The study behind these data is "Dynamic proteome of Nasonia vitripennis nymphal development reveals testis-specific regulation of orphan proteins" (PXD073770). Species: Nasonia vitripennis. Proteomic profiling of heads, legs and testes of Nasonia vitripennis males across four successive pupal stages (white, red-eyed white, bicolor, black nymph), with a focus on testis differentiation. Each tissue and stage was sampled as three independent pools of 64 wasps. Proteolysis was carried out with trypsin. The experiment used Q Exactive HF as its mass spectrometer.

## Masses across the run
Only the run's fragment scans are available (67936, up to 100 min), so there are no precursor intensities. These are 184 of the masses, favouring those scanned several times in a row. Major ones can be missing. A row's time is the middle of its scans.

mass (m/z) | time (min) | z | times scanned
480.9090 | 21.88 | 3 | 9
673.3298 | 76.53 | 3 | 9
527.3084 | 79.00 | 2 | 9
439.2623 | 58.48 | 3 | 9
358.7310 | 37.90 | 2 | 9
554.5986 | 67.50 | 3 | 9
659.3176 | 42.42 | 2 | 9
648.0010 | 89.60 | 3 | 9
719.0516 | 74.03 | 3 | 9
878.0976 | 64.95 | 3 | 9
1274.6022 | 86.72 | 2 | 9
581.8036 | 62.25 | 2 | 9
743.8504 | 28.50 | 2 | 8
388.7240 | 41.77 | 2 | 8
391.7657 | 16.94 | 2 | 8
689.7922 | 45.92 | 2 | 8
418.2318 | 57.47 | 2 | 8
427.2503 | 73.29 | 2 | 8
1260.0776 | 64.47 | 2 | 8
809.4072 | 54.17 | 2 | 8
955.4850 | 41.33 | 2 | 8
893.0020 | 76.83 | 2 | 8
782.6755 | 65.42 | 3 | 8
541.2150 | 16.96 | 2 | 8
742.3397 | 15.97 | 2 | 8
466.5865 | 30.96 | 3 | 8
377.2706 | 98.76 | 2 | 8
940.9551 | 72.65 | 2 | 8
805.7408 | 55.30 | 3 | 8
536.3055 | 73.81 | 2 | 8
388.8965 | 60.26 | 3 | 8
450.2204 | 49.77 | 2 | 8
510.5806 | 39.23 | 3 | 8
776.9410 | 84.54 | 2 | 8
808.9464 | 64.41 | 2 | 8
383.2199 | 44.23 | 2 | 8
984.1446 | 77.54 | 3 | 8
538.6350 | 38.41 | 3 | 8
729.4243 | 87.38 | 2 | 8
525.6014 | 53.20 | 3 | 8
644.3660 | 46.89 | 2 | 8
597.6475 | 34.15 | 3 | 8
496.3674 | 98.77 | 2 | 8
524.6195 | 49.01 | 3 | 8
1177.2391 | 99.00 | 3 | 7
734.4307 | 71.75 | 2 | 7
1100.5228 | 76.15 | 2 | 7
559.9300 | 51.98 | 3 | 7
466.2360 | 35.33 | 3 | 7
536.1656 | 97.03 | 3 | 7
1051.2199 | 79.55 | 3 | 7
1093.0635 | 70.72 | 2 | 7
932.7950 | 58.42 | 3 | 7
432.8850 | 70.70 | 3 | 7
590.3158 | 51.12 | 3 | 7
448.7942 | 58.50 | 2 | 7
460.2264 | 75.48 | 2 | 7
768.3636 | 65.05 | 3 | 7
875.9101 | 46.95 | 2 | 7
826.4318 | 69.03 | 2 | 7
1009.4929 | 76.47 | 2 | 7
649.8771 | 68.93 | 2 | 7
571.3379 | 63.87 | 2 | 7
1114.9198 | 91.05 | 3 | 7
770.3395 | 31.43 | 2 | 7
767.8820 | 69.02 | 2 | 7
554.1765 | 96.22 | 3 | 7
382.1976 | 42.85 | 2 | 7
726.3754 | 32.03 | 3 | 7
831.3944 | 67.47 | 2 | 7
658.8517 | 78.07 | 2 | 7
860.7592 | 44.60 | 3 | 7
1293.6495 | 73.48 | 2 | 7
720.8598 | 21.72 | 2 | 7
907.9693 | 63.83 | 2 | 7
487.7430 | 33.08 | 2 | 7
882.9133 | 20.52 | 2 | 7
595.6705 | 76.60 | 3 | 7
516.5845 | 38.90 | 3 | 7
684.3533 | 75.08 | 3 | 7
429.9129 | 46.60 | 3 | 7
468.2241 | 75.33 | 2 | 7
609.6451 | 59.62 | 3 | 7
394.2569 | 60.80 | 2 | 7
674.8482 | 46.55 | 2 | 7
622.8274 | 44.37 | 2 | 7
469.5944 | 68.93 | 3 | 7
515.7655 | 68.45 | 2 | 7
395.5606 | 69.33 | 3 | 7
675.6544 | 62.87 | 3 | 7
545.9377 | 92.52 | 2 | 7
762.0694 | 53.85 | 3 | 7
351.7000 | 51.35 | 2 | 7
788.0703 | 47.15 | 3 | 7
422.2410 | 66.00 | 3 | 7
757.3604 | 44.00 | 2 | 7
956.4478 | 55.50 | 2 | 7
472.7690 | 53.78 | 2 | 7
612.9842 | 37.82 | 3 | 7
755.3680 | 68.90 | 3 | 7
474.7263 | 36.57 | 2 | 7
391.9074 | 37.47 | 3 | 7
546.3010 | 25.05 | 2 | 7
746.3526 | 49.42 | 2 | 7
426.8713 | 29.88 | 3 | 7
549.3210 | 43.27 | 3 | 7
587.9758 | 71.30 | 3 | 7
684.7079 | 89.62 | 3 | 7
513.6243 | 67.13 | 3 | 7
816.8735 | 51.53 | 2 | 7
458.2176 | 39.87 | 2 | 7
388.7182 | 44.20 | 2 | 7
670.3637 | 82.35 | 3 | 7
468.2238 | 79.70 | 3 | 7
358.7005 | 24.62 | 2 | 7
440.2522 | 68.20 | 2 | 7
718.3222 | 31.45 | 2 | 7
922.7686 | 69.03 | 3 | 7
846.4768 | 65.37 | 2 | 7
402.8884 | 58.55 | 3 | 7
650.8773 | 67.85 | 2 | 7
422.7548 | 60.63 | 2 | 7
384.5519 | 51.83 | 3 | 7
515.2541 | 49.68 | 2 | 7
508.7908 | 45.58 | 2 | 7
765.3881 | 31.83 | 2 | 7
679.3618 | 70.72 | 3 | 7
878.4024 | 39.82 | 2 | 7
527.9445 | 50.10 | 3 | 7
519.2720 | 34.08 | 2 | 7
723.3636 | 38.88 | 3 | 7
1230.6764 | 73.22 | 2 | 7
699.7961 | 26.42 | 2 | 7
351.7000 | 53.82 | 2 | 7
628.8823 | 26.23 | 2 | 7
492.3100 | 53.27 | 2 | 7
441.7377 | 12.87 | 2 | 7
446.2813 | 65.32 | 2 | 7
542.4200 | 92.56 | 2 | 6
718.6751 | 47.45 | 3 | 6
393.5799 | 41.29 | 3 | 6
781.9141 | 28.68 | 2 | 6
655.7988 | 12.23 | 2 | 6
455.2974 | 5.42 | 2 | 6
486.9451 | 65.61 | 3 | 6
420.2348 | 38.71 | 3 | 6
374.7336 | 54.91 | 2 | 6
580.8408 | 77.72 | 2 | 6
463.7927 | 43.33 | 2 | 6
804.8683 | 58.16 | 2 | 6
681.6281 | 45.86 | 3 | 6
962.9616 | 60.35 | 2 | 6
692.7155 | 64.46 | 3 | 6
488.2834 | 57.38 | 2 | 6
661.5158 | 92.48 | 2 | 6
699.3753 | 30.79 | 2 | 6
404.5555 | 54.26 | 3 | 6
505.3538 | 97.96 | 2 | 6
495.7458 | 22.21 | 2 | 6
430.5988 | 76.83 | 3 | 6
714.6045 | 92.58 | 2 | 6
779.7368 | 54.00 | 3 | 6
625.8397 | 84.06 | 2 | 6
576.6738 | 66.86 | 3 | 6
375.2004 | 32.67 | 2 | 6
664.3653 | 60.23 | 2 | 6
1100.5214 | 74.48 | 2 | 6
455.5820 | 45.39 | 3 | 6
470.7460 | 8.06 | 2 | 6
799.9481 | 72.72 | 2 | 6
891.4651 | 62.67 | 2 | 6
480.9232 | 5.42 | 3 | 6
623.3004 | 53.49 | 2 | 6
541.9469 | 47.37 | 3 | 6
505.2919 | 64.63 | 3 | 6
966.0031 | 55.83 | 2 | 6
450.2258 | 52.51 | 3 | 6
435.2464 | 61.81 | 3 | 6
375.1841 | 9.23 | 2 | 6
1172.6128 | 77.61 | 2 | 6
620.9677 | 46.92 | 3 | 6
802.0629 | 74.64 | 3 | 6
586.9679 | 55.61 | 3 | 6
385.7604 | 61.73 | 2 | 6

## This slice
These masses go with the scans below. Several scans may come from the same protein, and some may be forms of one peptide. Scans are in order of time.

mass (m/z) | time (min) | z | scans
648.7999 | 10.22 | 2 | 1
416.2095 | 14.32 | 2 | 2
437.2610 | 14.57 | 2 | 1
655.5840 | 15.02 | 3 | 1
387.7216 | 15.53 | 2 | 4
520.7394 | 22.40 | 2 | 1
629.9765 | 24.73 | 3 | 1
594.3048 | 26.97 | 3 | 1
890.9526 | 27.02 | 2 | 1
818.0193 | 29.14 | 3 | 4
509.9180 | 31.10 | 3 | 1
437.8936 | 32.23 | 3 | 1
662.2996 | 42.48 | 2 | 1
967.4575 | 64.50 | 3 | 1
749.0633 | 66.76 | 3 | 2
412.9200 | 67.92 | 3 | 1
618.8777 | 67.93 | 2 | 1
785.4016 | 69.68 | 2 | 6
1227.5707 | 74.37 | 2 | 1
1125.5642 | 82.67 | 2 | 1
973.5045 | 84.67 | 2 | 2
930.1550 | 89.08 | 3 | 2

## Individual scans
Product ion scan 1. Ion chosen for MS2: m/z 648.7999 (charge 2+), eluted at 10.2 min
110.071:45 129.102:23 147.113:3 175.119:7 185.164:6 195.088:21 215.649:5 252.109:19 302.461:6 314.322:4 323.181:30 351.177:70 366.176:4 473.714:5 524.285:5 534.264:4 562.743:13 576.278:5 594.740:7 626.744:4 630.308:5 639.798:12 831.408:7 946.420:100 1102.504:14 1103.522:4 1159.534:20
Top hit: HGGVPSGETNGER 0.99
Peak labels: immonium H at 110.071 | y1 at 175.119 | b2 at 195.088 | b3 at 252.109 | a4 at 323.181 | b4 at 351.177 | y9 2+ at 473.714 | y5 at 576.278 | p-H2O 2+ at 639.798 | y9 at 946.420 | y11 at 1102.504 | y12 at 1159.534

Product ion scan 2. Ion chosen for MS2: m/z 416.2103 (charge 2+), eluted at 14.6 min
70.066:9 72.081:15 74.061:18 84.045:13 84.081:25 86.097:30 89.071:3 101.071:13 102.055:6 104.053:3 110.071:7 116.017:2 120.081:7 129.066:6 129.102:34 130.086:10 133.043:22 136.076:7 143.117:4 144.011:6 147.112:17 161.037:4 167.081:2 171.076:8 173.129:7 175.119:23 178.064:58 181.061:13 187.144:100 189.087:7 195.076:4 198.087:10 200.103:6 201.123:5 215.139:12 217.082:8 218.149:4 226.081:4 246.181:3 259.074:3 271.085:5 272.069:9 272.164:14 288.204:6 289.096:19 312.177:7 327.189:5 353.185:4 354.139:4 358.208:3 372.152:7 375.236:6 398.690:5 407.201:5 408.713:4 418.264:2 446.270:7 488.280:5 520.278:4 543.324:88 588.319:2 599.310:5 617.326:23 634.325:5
Top hit: C(+57.02)QPASIR 0.99
Peak labels: immonium P at 70.066 | immonium Q-NH3 at 84.045 | immonium L/I at 86.097 | immonium Q at 101.071 | a1 at 133.043 | y1 at 175.119 | b2-H2O at 271.085 | b2-NH3 at 272.069 | y5 2+ at 272.164 | y2 at 288.204 | b2 at 289.096 | y6-H2O 2+ at 327.189 | y3-NH3 at 358.208 | y3 at 375.236 | p-H2O 2+ at 407.201 | y4 at 446.270 | y5 at 543.324

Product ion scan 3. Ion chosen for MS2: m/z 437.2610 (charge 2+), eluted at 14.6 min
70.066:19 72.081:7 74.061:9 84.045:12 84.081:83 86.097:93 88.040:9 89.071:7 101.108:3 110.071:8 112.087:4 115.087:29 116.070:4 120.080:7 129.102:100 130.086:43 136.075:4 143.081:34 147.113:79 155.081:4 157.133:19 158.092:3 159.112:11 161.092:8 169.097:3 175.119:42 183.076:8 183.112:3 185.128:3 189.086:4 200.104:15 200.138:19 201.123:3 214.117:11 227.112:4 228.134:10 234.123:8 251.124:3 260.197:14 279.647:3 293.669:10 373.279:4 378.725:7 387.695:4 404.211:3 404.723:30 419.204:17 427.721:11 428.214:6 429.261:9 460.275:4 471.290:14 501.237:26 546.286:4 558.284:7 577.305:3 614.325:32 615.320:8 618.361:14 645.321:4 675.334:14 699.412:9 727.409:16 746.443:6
Top hit: SRQELLK 0.90
Peak labels: immonium E-H2O at 84.045 | immonium K-NH3 at 84.081 | immonium L/I at 86.097 | immonium K at 101.108 | immonium R-NH3 at 112.087 | y1-H2O at 129.102 | y1-NH3 at 130.086 | y1 at 147.113 | b2-NH3 at 227.112 | b4 2+ at 251.124 | y2 at 260.197 | y3 at 373.279 | b4 at 501.237 | b5 at 614.325 | a6 at 699.412 | b6 at 727.409

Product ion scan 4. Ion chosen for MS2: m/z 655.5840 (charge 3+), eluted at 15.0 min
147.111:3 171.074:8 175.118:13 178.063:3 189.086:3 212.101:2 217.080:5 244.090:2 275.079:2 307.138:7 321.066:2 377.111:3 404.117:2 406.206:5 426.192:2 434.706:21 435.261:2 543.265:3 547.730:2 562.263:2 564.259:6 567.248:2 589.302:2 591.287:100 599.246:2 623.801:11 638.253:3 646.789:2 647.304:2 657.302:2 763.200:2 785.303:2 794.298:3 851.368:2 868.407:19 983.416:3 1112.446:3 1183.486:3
Top hit: TDC(+57.02)C(+57.02)NEAEDPNNHVC(+57.02)K isolated at M+2 0.55; TDC(+57.02)C(+57.02)N(+0.98)EAEDPNNHVC(+57.02)K isolated at M+1 0.45
A deamidated peptide is hard to tell from a heavier isotope of the unmodified one.
Peak labels under the best match: y1 at 147.111 | a2 at 189.086 | b2 at 217.080 | y2 at 307.138 | b3 at 377.111 | internal C(+57.02)NE at 404.117 | y3 at 406.206 | y7-NH3 2+ at 426.192 | y7 2+ at 434.706 | y4 at 543.265 | y9-H2O 2+ at 547.730 | internal PNNHV at 562.263 | y5 at 657.302 | b6-NH3 at 763.200 | y13-NH3 2+ at 785.303 | y7-NH3 at 851.368 | y7 at 868.407 | y8 at 983.416 | y9 at 1112.446 | y10 at 1183.486

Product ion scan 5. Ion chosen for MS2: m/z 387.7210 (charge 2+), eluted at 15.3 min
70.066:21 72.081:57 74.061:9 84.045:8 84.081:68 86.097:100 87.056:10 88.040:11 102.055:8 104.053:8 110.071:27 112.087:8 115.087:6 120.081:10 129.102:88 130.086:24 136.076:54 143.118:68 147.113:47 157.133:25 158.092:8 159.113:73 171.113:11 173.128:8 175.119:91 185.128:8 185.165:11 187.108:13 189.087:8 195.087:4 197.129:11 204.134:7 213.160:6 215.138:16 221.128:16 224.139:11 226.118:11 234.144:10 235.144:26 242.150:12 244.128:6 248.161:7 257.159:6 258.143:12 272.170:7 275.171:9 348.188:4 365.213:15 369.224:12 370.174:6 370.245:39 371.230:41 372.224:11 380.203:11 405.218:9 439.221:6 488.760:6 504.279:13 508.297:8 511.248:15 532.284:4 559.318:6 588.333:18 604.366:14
Top hit: SVEAIQK 0.40; SVAELAGK 0.20
More than one sequence is compatible with the scan.
Peak labels under the best match: immonium V at 72.081 | immonium E-H2O at 84.045 | immonium K-NH3 at 84.081 | immonium L/I at 86.097 | immonium E at 102.055 | y1-H2O at 129.102 | y1-NH3 at 130.086 | y1 at 147.113 | a2 at 159.113 | b2 at 187.108 | y2-H2O at 257.159 | y2-NH3 at 258.143 | y2 at 275.171 | y3-H2O at 370.245 | y3-NH3 at 371.230 | y5 at 588.333

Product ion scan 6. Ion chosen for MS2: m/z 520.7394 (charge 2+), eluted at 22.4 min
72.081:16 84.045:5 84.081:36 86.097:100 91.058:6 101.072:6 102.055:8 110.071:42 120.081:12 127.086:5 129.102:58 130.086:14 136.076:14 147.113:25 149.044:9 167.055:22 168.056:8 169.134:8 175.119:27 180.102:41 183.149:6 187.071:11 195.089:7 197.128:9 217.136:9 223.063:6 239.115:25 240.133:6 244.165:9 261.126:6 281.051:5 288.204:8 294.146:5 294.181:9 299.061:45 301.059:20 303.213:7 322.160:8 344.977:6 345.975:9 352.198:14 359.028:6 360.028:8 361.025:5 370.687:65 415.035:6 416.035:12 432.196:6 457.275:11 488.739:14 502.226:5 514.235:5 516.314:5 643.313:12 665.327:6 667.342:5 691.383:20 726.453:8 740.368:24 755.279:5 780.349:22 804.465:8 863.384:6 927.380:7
Top hit: LM(+15.99)DNEQFK 0.99
Peak labels: immonium E-H2O at 84.045 | immonium K-NH3 at 84.081 | immonium L/I at 86.097 | immonium Q at 101.072 | immonium E at 102.055 | immonium F at 120.081 | y1-H2O at 129.102 | y1-NH3 at 130.086 | y1 at 147.113 | b2-CH4SO at 197.128 | b2 at 261.126 | y2 at 294.181 | p-CH4SO 2+ at 488.739 | y5 at 665.327 | y6 at 780.349 | y7-CH4SO at 863.384 | y7 at 927.380

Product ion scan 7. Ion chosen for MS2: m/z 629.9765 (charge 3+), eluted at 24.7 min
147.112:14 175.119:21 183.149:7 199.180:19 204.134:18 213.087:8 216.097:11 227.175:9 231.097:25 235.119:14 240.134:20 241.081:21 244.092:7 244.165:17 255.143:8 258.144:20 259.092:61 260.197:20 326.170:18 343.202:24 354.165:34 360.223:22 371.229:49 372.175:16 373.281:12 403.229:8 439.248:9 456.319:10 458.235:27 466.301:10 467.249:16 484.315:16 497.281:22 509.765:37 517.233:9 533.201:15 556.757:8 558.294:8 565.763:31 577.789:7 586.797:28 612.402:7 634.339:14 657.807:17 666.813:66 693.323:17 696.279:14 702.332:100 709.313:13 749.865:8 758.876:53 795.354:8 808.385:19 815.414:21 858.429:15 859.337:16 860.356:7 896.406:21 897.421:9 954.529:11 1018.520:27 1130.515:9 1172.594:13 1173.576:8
Top hit: EEILAC(+57.02)GGSLSHHHGVGK 0.99
Peak labels: y1 at 147.112 | y2 at 204.134 | a2 at 231.097 | internal GSL-H2O at 240.134 | b2-H2O at 241.081 | internal GSL at 258.144 | b2 at 259.092 | b3-H2O at 354.165 | y4 at 360.223 | b3 at 372.175 | b4-H2O at 467.249 | y5 at 497.281 | y12-H2O 2+ at 577.789 | y12 2+ at 586.797 | y6 at 634.339 | y13-H2O 2+ at 657.807 | y13 2+ at 666.813 | y14-H2O 2+ at 693.323 | y14 2+ at 702.332 | y15-H2O 2+ at 749.865 | y15 2+ at 758.876 | y16 2+ at 815.414 | y8 at 858.429 | y12 at 1172.594
Probable co-eluting peptide: LLKEC(+57.02)DPHSNEYVER, 3+, precursor 630.30. Ions: y1 at 175.119 | b2 at 227.175 | y3 at 403.229 | b4 at 484.315 | y7 at 896.406 | y9 at 1130.515

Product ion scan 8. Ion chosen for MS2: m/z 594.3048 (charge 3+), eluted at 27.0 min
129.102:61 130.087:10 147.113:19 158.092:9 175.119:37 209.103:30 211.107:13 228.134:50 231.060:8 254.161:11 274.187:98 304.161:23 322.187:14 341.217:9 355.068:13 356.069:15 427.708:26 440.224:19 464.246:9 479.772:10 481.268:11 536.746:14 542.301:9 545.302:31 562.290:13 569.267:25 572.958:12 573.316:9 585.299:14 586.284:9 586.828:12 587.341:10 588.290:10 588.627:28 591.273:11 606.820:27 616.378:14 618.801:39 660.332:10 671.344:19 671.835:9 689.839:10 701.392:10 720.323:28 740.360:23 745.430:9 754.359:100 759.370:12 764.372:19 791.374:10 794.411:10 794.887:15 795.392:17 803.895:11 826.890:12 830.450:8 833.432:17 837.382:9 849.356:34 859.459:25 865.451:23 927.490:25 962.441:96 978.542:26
Top hit: PRADEERPGLDAAEVR 0.99
Peak labels: y1-NH3 at 158.092 | y1 at 175.119 | b2 at 254.161 | y2 at 274.187 | b7 2+ at 427.708 | b4 at 440.224 | y9 2+ at 464.246 | y10 2+ at 542.301 | y5 at 545.302 | b5 at 569.267 | p-NH3 3+ at 588.627 | y11 2+ at 606.820 | b11 2+ at 618.801 | y6 at 660.332 | y12 2+ at 671.344 | b13 2+ at 689.839 | b14 2+ at 754.359 | y14 2+ at 764.372 | b15-H2O 2+ at 794.887 | b15-H2O 2+ M+1 at 795.392 | b15 2+ at 803.895 | b7-NH3 at 837.382 | y9 at 927.490

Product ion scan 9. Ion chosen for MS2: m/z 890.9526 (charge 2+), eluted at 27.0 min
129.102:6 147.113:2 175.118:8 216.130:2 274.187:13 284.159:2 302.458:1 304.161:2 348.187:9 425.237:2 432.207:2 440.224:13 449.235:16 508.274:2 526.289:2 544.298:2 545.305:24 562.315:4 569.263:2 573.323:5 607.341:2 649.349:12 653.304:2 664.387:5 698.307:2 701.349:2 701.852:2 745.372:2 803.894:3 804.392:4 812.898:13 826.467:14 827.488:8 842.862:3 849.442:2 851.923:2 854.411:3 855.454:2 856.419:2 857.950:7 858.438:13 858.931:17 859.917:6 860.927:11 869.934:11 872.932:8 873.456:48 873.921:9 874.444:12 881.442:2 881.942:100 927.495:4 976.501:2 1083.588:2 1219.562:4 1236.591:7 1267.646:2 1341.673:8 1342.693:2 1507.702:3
Same neutral mass as scan 8, in a different charge state and at about the same time. Shared peaks include scan 8's b4, b5, b15 2+, y1, y2, y5 and y9.
Top hit: PRADEERPGLDAAEVR 0.85
Peak labels: y1 at 175.118 | y2 at 274.187 | b4 at 440.224 | y5 at 545.305 | b5 at 569.263 | b6 at 698.307 | b15 2+ at 803.894 | b15 2+ M+1 at 804.392 | b7 at 854.411 | p-H2O 2+ at 881.942 | y9 at 927.495 | y10 at 1083.588 | b11-NH3 at 1219.562 | b11 at 1236.591 | y12 at 1341.673 | b14 at 1507.702

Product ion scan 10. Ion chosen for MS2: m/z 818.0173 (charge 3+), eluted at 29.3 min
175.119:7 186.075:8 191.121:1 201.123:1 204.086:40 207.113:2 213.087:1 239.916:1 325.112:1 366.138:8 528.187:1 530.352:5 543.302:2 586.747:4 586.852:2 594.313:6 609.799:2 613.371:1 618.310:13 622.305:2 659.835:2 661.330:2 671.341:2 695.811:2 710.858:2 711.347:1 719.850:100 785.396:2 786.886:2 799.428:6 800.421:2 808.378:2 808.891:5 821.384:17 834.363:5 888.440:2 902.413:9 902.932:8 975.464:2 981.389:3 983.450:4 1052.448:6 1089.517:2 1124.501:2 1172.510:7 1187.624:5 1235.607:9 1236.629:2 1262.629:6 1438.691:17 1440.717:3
Top hit: unknown

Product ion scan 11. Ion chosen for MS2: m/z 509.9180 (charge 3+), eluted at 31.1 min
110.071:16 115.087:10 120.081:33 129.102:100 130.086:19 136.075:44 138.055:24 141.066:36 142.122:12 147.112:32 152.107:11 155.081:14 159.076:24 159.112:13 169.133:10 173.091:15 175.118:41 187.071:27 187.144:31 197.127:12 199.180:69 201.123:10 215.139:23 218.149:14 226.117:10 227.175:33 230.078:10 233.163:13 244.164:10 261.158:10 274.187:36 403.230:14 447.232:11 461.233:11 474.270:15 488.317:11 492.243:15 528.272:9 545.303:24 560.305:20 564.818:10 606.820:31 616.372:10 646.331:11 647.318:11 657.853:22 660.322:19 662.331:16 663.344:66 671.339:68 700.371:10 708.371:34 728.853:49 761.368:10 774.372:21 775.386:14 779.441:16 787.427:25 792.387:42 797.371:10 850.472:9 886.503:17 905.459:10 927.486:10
Against scan 9, this peptide measures about 253.16 Da lighter. Recurring here: that scan's y1, y2, y5 and y9. Shifted by that mass: scan 9's b4 to 187.071 (b2 here).
Top hit: ADEERPGLDAAEVR 0.99
Peak labels: a2 at 159.076 | y1 at 175.118 | b2 at 187.071 | y2 at 274.187 | y3 at 403.230 | y4 at 474.270 | y5-NH3 at 528.272 | y5 at 545.303 | y11 2+ at 606.820 | y12-H2O 2+ at 662.331 | y12 2+ at 671.339 | y13 2+ at 728.853 | y9 at 927.486

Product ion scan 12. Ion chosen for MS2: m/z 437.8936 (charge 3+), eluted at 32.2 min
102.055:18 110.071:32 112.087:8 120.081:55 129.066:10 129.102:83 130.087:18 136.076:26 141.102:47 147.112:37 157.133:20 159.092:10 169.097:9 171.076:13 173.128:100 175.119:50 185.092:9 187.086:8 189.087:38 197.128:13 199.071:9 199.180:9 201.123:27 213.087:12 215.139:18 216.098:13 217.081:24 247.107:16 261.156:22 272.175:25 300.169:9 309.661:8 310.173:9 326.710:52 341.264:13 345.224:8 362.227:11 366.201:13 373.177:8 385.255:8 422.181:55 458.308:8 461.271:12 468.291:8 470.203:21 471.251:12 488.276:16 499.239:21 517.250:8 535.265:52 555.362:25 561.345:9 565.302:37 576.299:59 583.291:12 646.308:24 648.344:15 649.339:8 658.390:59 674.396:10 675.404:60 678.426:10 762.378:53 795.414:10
Top hit: EIHHFLISC(+57.02)R 0.99
Peak labels: a1 at 102.055 | immonium H at 110.071 | immonium R-NH3 at 112.087 | immonium F at 120.081 | y1 at 175.119 | a2 at 215.139 | y3 at 422.181 | internal FLIS at 461.271 | b4-H2O at 499.239 | b4 at 517.250 | y4 at 535.265 | y9-NH3 2+ at 583.291 | b5-H2O at 646.308 | y5 at 648.344 | y6 at 795.414

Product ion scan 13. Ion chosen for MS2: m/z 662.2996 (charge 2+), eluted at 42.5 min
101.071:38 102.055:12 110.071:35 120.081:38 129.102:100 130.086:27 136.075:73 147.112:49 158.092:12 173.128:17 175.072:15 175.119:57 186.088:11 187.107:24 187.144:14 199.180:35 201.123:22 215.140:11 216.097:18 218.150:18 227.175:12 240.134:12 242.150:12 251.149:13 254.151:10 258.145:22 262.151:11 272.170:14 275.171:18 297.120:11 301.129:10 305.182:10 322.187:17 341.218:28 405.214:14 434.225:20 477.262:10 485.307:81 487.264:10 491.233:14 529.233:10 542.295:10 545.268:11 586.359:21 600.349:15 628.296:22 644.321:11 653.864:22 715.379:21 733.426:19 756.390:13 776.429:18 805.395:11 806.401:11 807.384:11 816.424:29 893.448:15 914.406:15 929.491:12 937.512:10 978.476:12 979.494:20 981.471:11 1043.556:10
Top hit: DSNNC(+57.02)FTPLQK 0.90
Peak labels: immonium Q at 101.071 | immonium F at 120.081 | y1-H2O at 129.102 | y1-NH3 at 130.086 | y1 at 147.112 | a2 at 175.072 | y2-NH3 at 258.145 | y2 at 275.171 | y4 at 485.307 | y5 at 586.359 | y6 at 733.426 | y7 at 893.448

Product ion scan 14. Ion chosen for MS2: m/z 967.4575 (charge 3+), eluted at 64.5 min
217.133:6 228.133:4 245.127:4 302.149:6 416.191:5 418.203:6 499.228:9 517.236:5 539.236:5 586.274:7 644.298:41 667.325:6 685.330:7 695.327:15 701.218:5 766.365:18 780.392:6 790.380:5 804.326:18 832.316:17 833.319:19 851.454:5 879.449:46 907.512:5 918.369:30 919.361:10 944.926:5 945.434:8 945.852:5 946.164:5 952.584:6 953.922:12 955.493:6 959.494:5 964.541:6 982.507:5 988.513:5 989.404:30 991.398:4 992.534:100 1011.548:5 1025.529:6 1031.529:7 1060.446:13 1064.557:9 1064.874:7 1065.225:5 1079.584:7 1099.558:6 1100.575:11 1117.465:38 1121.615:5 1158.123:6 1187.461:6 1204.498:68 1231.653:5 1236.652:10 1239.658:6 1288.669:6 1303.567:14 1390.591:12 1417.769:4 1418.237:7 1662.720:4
Top hit: AC(+57.02)LGHGVAIIPFGGGTSVSGAANC(+57.02)PENER isolated at M+2 0.99
Peak labels: internal PF-CO at 217.133 | internal GVA at 228.133 | internal PF at 245.127 | internal PFG at 302.149 | internal PFGGG at 416.191 | y3 at 418.203 | internal PFGGGT at 517.236 | b5 at 539.236 | y5 at 644.298 | b7 at 695.327 | b8 at 766.365 | y6 at 804.326 | a9 at 851.454 | b9 at 879.449 | y7 at 918.369 | y19 2+ at 953.922 | a10 at 964.541 | y8 at 989.404 | b10 at 992.534 | y9 at 1060.446 | y10 at 1117.465 | y11-NH3 at 1187.461 | y11 at 1204.498 | b12 at 1236.652 | y12 at 1303.567 | y13 at 1390.591 | y17 at 1662.720

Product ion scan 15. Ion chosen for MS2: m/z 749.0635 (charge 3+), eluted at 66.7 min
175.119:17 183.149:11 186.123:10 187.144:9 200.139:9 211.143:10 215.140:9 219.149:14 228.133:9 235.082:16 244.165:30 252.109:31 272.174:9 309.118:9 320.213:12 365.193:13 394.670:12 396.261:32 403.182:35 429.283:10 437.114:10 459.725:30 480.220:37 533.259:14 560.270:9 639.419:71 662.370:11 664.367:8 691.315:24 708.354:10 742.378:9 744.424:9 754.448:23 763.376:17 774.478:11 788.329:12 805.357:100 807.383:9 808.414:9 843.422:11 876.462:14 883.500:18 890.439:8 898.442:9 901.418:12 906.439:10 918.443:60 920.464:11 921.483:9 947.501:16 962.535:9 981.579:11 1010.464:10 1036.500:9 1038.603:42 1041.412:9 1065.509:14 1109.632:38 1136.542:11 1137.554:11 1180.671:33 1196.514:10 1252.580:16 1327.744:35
Top hit: NHLDPNNIFAAGNLDPLGKPK 0.99
Peak labels: internal PL-CO at 183.149 | internal GK at 186.123 | internal NI-CO at 200.139 | internal PL at 211.143 | internal NI at 228.133 | b2-NH3 at 235.082 | y2 at 244.165 | b2 at 252.109 | y6 2+ at 320.213 | b3 at 365.193 | b7-NH3 2+ at 394.670 | internal PLGK at 396.261 | b7 2+ at 403.182 | y4 at 429.283 | b8 2+ at 459.725 | b4 at 480.220 | b9 2+ at 533.259 | b10-NH3 2+ at 560.270 | y6 at 639.419 | y13 2+ at 664.367 | b6 at 691.315 | y7 at 754.448 | b7-NH3 at 788.329 | b7 at 805.357 | b8-NH3 at 901.418 | b8 at 918.443 | y9 at 981.579 | y10 at 1038.603 | b9 at 1065.509 | y11 at 1109.632 | b10 at 1136.542 | b10 M+1 at 1137.554 | y12 at 1180.671 | y13 at 1327.744

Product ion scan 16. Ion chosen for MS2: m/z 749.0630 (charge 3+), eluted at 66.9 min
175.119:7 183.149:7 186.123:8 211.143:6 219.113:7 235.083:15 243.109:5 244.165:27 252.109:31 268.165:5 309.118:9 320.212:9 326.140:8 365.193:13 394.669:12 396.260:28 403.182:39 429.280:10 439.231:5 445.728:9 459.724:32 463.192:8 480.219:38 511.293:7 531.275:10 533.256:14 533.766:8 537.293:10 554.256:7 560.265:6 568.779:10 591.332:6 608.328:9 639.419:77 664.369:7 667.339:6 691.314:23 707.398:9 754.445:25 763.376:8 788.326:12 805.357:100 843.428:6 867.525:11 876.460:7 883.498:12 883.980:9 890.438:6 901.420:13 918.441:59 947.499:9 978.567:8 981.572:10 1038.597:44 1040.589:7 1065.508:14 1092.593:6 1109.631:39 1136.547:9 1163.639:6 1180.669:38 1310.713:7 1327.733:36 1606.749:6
The same precursor as scan 15 and at about the same time. Recurring here: scan 15's y6 2+, y7, y9, y10, y11, y12, y13 and y13 2+.
Top hit: NHLDPNNIFAAGNLDPLGKPK 0.99
Peak labels: internal PL-CO at 183.149 | internal GK at 186.123 | internal PL at 211.143 | internal FA at 219.113 | b2-NH3 at 235.083 | internal AGN at 243.109 | y2 at 244.165 | b2 at 252.109 | internal PLG at 268.165 | y6 2+ at 320.212 | b3 at 365.193 | b7-NH3 2+ at 394.669 | internal PLGK at 396.260 | b7 2+ at 403.182 | y4 at 429.280 | internal PNNI at 439.231 | b8 2+ at 459.724 | b4-NH3 at 463.192 | b4 at 480.219 | b9 2+ at 533.256 | b10-NH3 2+ at 560.265 | b10 2+ at 568.779 | y6 at 639.419 | y13 2+ at 664.369 | b6 at 691.314 | y7 at 754.445 | b7-NH3 at 788.326 | b7 at 805.357 | y8 at 867.525 | b8-NH3 at 901.420 | b8 at 918.441 | y9 at 981.572 | y10 at 1038.597 | b9 at 1065.508 | y11 at 1109.631 | b10 at 1136.547 | y12-NH3 at 1163.639 | y12 at 1180.669 | y13-NH3 at 1310.713 | y13 at 1327.733 | b15 at 1606.749

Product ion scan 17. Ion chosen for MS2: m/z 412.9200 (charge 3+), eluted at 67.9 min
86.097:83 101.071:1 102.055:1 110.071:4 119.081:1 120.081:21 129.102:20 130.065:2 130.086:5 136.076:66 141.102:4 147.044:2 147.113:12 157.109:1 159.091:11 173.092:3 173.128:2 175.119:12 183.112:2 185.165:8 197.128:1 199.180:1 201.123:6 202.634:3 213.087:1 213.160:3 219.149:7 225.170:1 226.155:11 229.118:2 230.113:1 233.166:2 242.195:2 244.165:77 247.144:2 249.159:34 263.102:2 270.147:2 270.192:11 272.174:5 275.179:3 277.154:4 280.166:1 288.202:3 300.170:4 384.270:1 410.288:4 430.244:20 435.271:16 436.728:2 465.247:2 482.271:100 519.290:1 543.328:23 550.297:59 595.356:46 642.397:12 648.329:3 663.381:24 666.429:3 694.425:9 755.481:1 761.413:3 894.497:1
Top hit: RIPDIVIWPK 0.99
Peak labels: immonium L/I at 86.097 | y1-H2O at 129.102 | y1-NH3 at 130.086 | y1 at 147.113 | immonium W at 159.091 | b3-H2O 2+ at 175.119 | internal IV-CO at 185.165 | internal DI-CO at 201.123 | internal PD at 213.087 | internal IV at 213.160 | y2-H2O at 226.155 | internal DI at 229.118 | a2 at 242.195 | y2 at 244.165 | b2 at 270.192 | internal IW-CO at 272.174 | internal IW at 300.170 | y3 at 430.244 | b4-NH3 at 465.247 | b4 at 482.271 | y4 at 543.328 | b5 at 595.356 | y5 at 642.397 | a6 at 666.429 | b6 at 694.425 | y6 at 755.481

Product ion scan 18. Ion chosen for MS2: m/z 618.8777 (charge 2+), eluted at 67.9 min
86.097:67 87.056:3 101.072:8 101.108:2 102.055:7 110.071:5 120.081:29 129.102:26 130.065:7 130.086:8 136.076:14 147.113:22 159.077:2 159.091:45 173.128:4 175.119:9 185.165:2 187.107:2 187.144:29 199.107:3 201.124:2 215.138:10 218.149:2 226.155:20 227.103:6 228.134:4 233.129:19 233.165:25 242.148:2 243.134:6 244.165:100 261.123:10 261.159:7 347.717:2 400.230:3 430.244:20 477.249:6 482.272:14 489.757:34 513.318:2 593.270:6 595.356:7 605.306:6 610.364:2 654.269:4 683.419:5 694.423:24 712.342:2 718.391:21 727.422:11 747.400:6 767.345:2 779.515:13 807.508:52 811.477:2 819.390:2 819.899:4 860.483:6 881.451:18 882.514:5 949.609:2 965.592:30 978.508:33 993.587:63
Same neutral mass as scan 17, at another charge and at about the same time. Shared peaks include that scan's b4, b5, b6, y1, y2 and y3.
Top hit: RIPDIVIWPK 0.99
Peak labels: immonium L/I at 86.097 | immonium K at 101.108 | y1-H2O at 129.102 | y1-NH3 at 130.086 | y1 at 147.113 | immonium W at 159.091 | y2-H2O at 226.155 | y2 at 244.165 | b6 2+ at 347.717 | y3 at 430.244 | b4 at 482.272 | b5 at 595.356 | p-NH3 2+ at 610.364 | b6 at 694.423 | a7 at 779.515 | b7 at 807.508 | a8 at 965.592 | b8 at 993.587
Probable co-eluting peptide: ELLAQGLLPQR, 2+, precursor 619.37. Ions: y1 at 175.119 | b2 at 243.134 | y3 at 400.230 | y6 at 683.419 | y7 at 811.477 | y8 at 882.514

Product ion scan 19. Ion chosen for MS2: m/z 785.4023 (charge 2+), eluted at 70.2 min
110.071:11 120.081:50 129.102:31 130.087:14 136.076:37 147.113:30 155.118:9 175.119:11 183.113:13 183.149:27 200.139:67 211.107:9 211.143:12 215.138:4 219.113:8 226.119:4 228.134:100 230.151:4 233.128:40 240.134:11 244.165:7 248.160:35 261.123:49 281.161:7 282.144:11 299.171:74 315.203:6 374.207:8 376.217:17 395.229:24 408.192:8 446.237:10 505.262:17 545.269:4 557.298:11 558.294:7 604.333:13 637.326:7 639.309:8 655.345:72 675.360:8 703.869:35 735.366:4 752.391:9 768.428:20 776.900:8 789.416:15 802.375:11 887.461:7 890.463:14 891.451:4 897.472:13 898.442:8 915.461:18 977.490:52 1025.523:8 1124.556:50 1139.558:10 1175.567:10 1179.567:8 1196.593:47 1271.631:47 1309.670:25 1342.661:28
Top hit: YPIGNQELPYFTK 0.99
Peak labels: immonium F at 120.081 | y1-H2O at 129.102 | y1-NH3 at 130.087 | immonium Y at 136.076 | y1 at 147.113 | internal PI-CO at 183.149 | internal PI at 211.143 | y2-H2O at 230.151 | a2 at 233.128 | y2 at 248.160 | b2 at 261.123 | b3 at 374.207 | y3 at 395.229 | internal PYF at 408.192 | b5 at 545.269 | y4 at 558.294 | internal PIGNQE at 639.309 | y5 at 655.345 | y12 2+ at 703.869 | y6 at 768.428 | b7 at 802.375 | a8 at 887.461 | y7 at 897.472 | b8 at 915.461 | y8 at 1025.523 | b10 at 1175.567 | y10-NH3 at 1179.567 | y10 at 1196.593 | y11 at 1309.670
Probable co-eluting peptide: NLAFFSTNAVEGTAK, 2+, precursor 785.40. Ions: b2 at 228.134 | b3 at 299.171 | y4 at 376.217 | b4 at 446.237 | y5 at 505.262 | y6 at 604.333 | y10 at 977.490 | y11 at 1124.556 | y12 at 1271.631 | y13 at 1342.661

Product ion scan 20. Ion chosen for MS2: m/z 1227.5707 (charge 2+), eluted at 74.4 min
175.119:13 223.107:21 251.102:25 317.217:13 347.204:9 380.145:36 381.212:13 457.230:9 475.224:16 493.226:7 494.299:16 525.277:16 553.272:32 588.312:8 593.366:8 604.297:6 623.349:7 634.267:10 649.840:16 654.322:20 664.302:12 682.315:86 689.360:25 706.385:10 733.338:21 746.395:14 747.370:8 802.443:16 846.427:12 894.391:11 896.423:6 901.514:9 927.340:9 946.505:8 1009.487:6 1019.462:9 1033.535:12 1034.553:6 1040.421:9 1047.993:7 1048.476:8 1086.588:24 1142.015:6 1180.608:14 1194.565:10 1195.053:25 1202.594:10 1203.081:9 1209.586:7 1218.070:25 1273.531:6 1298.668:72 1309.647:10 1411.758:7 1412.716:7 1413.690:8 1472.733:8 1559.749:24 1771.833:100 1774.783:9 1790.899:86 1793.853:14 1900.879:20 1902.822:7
Top hit: GLTSGHEPDSYEFSSLGGWVATR isolated at M+1 0.99
Peak labels: y1 at 175.119 | internal SY-CO at 223.107 | internal SY at 251.102 | y3 at 347.204 | internal SYE at 380.145 | a6 at 525.277 | b6 at 553.272 | a7 at 654.322 | b7-H2O at 664.302 | b7 at 682.315 | y6 at 689.360 | y7 at 746.395 | b9 at 894.391 | y9 at 946.505 | y18 2+ at 1019.462 | y10 at 1033.535 | y19 2+ at 1047.993 | y21 2+ at 1142.015 | y11 at 1180.608 | p-H2O 2+ at 1218.070 | b12 at 1273.531 | y12 at 1309.647 | y13 at 1472.733 | y14 at 1559.749 | y16 at 1771.833 | y17 at 1900.879

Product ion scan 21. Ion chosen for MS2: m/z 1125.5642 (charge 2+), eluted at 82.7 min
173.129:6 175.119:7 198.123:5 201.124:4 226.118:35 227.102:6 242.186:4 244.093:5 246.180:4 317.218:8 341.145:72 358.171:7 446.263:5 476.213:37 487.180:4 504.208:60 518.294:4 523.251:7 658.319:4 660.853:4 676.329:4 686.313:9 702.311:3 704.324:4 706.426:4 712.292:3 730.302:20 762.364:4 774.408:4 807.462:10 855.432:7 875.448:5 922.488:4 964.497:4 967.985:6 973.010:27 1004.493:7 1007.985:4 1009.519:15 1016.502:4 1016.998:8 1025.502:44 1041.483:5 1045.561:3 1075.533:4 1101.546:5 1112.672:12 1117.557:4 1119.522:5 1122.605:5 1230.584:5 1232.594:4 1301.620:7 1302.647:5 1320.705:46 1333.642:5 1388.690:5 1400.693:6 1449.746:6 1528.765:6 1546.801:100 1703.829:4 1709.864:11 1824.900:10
Top hit: SIPQDYPEPTISDTFLEAVK 0.99
Peak labels: a2 at 173.129 | internal PQ-CO at 198.123 | b2 at 201.124 | internal PQ at 226.118 | internal PE at 227.102 | internal QD at 244.093 | y2 at 246.180 | y3 at 317.218 | internal PQD at 341.145 | y4 at 446.263 | internal PQDY at 504.208 | b5-H2O at 523.251 | y12 2+ at 660.853 | a6 at 676.329 | b6-H2O at 686.313 | b6 at 704.324 | internal PQDYPE at 730.302 | y7 at 807.462 | y15 2+ at 855.432 | y8 at 922.488 | y9 at 1009.519 | y18-H2O 2+ at 1016.502 | y18-NH3 2+ at 1016.998 | y18 2+ at 1025.502 | y10 at 1122.605 | y12 at 1320.705 | y13 at 1449.746 | y14 at 1546.801 | y15 at 1709.864 | y16 at 1824.900

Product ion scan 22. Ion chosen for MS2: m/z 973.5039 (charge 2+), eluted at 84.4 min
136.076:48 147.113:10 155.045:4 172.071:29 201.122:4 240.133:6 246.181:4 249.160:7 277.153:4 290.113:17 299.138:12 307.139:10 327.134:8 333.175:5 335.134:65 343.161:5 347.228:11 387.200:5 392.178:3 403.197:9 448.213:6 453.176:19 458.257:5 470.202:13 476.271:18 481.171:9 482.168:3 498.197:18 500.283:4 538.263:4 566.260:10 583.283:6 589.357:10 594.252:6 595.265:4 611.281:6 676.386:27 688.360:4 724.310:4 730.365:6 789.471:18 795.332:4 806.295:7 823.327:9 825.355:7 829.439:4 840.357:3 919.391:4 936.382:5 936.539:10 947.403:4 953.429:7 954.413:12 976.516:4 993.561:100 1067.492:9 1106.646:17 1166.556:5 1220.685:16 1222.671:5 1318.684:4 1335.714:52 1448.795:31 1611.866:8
Top hit: none found

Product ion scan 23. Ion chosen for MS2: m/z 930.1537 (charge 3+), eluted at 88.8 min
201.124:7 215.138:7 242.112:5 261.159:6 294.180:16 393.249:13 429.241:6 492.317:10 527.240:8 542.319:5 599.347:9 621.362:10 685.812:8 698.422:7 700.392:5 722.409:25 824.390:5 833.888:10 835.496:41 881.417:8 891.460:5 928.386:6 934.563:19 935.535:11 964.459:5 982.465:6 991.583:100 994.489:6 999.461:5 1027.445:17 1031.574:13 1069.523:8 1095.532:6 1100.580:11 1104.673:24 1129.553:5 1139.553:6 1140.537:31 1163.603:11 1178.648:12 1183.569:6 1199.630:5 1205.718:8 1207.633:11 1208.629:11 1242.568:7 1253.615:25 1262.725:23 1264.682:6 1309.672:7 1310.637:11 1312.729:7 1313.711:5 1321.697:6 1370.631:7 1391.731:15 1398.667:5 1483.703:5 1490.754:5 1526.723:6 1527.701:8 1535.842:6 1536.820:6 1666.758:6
Top hit: ASTGPDFDHVILGSEGTLGVITEVVFK 0.99
Peak labels: internal TL at 215.138 | b3-H2O at 242.112 | y2 at 294.180 | y3 at 393.249 | y4 at 492.317 | y5 at 621.362 | y6 at 722.409 | b17-H2O 2+ at 833.888 | y7 at 835.496 | b9 at 928.386 | y8 at 934.563 | y9 at 991.583 | a10 at 999.461 | b10 at 1027.445 | y10 at 1104.673 | b11 at 1140.537 | y11 at 1205.718 | b12 at 1253.615 | y12 at 1262.725 | b13 at 1310.637 | b26 2+ at 1321.697 | b15 at 1526.723 | y15 at 1535.842 | b17-H2O at 1666.758

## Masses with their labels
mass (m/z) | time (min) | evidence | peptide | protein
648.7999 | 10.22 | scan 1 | HGGVPSGETNGER | Alkylglycerone-phosphate synthase (A0A7M7LL74)
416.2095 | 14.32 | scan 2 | C(+57.02)QPASIR | Alkylglycerone-phosphate synthase (A0A7M7LL74)
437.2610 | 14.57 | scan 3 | SRQELLK | Alkylglycerone-phosphate synthase (A0A7M7LL74)
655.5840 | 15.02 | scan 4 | TDC(+57.02)C(+57.02)NEAEDPNNHVC(+57.02)K isolated at M+2 (uncertain) | Ataxin-10 (A0A7M7QHZ1)
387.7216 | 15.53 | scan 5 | SVEAIQK (only a guess) | -
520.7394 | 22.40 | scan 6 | LM(+15.99)DNEQFK | Alkylglycerone-phosphate synthase (A0A7M7LL74)
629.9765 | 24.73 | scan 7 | EEILAC(+57.02)GGSLSHHHGVGK | Alkylglycerone-phosphate synthase (A0A7M7LL74)
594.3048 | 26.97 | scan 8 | PRADEERPGLDAAEVR | Alkylglycerone-phosphate synthase (A0A7M7LL74)
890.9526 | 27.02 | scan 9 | PRADEERPGLDAAEVR | Alkylglycerone-phosphate synthase (A0A7M7LL74)
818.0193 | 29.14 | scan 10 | not assigned | -
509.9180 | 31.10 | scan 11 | ADEERPGLDAAEVR | Alkylglycerone-phosphate synthase (A0A7M7LL74)
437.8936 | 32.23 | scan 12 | EIHHFLISC(+57.02)R | Alkylglycerone-phosphate synthase (A0A7M7LL74)
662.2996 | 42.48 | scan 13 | DSNNC(+57.02)FTPLQK | Ataxin-10 (A0A7M7QHZ1)
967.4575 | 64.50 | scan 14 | AC(+57.02)LGHGVAIIPFGGGTSVSGAANC(+57.02)PENER isolated at M+2 | Alkylglycerone-phosphate synthase (A0A7M7LL74)
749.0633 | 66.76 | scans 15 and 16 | NHLDPNNIFAAGNLDPLGKPK | Alkylglycerone-phosphate synthase (A0A7M7LL74)
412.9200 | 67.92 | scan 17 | RIPDIVIWPK | Alkylglycerone-phosphate synthase (A0A7M7LL74)
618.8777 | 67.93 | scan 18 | RIPDIVIWPK | Alkylglycerone-phosphate synthase (A0A7M7LL74)
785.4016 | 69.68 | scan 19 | YPIGNQELPYFTK | Alkylglycerone-phosphate synthase (A0A7M7LL74)
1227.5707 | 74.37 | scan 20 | GLTSGHEPDSYEFSSLGGWVATR isolated at M+1 | Alkylglycerone-phosphate synthase (A0A7M7LL74)
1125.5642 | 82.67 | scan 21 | SIPQDYPEPTISDTFLEAVK | Alkylglycerone-phosphate synthase (A0A7M7LL74)
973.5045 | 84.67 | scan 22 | not assigned | -
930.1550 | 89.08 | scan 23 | ASTGPDFDHVILGSEGTLGVITEVVFK | Alkylglycerone-phosphate synthase (A0A7M7LL74)

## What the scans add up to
- Scans 1, 2, 3, 6, 7, 8, 9, 11, 12, 14, 15, 16, 17, 18, 19, 20, 21 and 23: 15 peptides of Alkylglycerone-phosphate synthase (A0A7M7LL74). These scans cover residues 3-18, 24-30, 56-68, 86-105, 140-149, 160-188, 231-253, 295-321, 354-368, 432-444, 497-506, 544-561 and 584-604 of its 605 residues.
- Scans 4 and 13: 2 peptides of Ataxin-10 (A0A7M7QHZ1). These scans cover residues 374-384 and 394-409 of its 525 residues.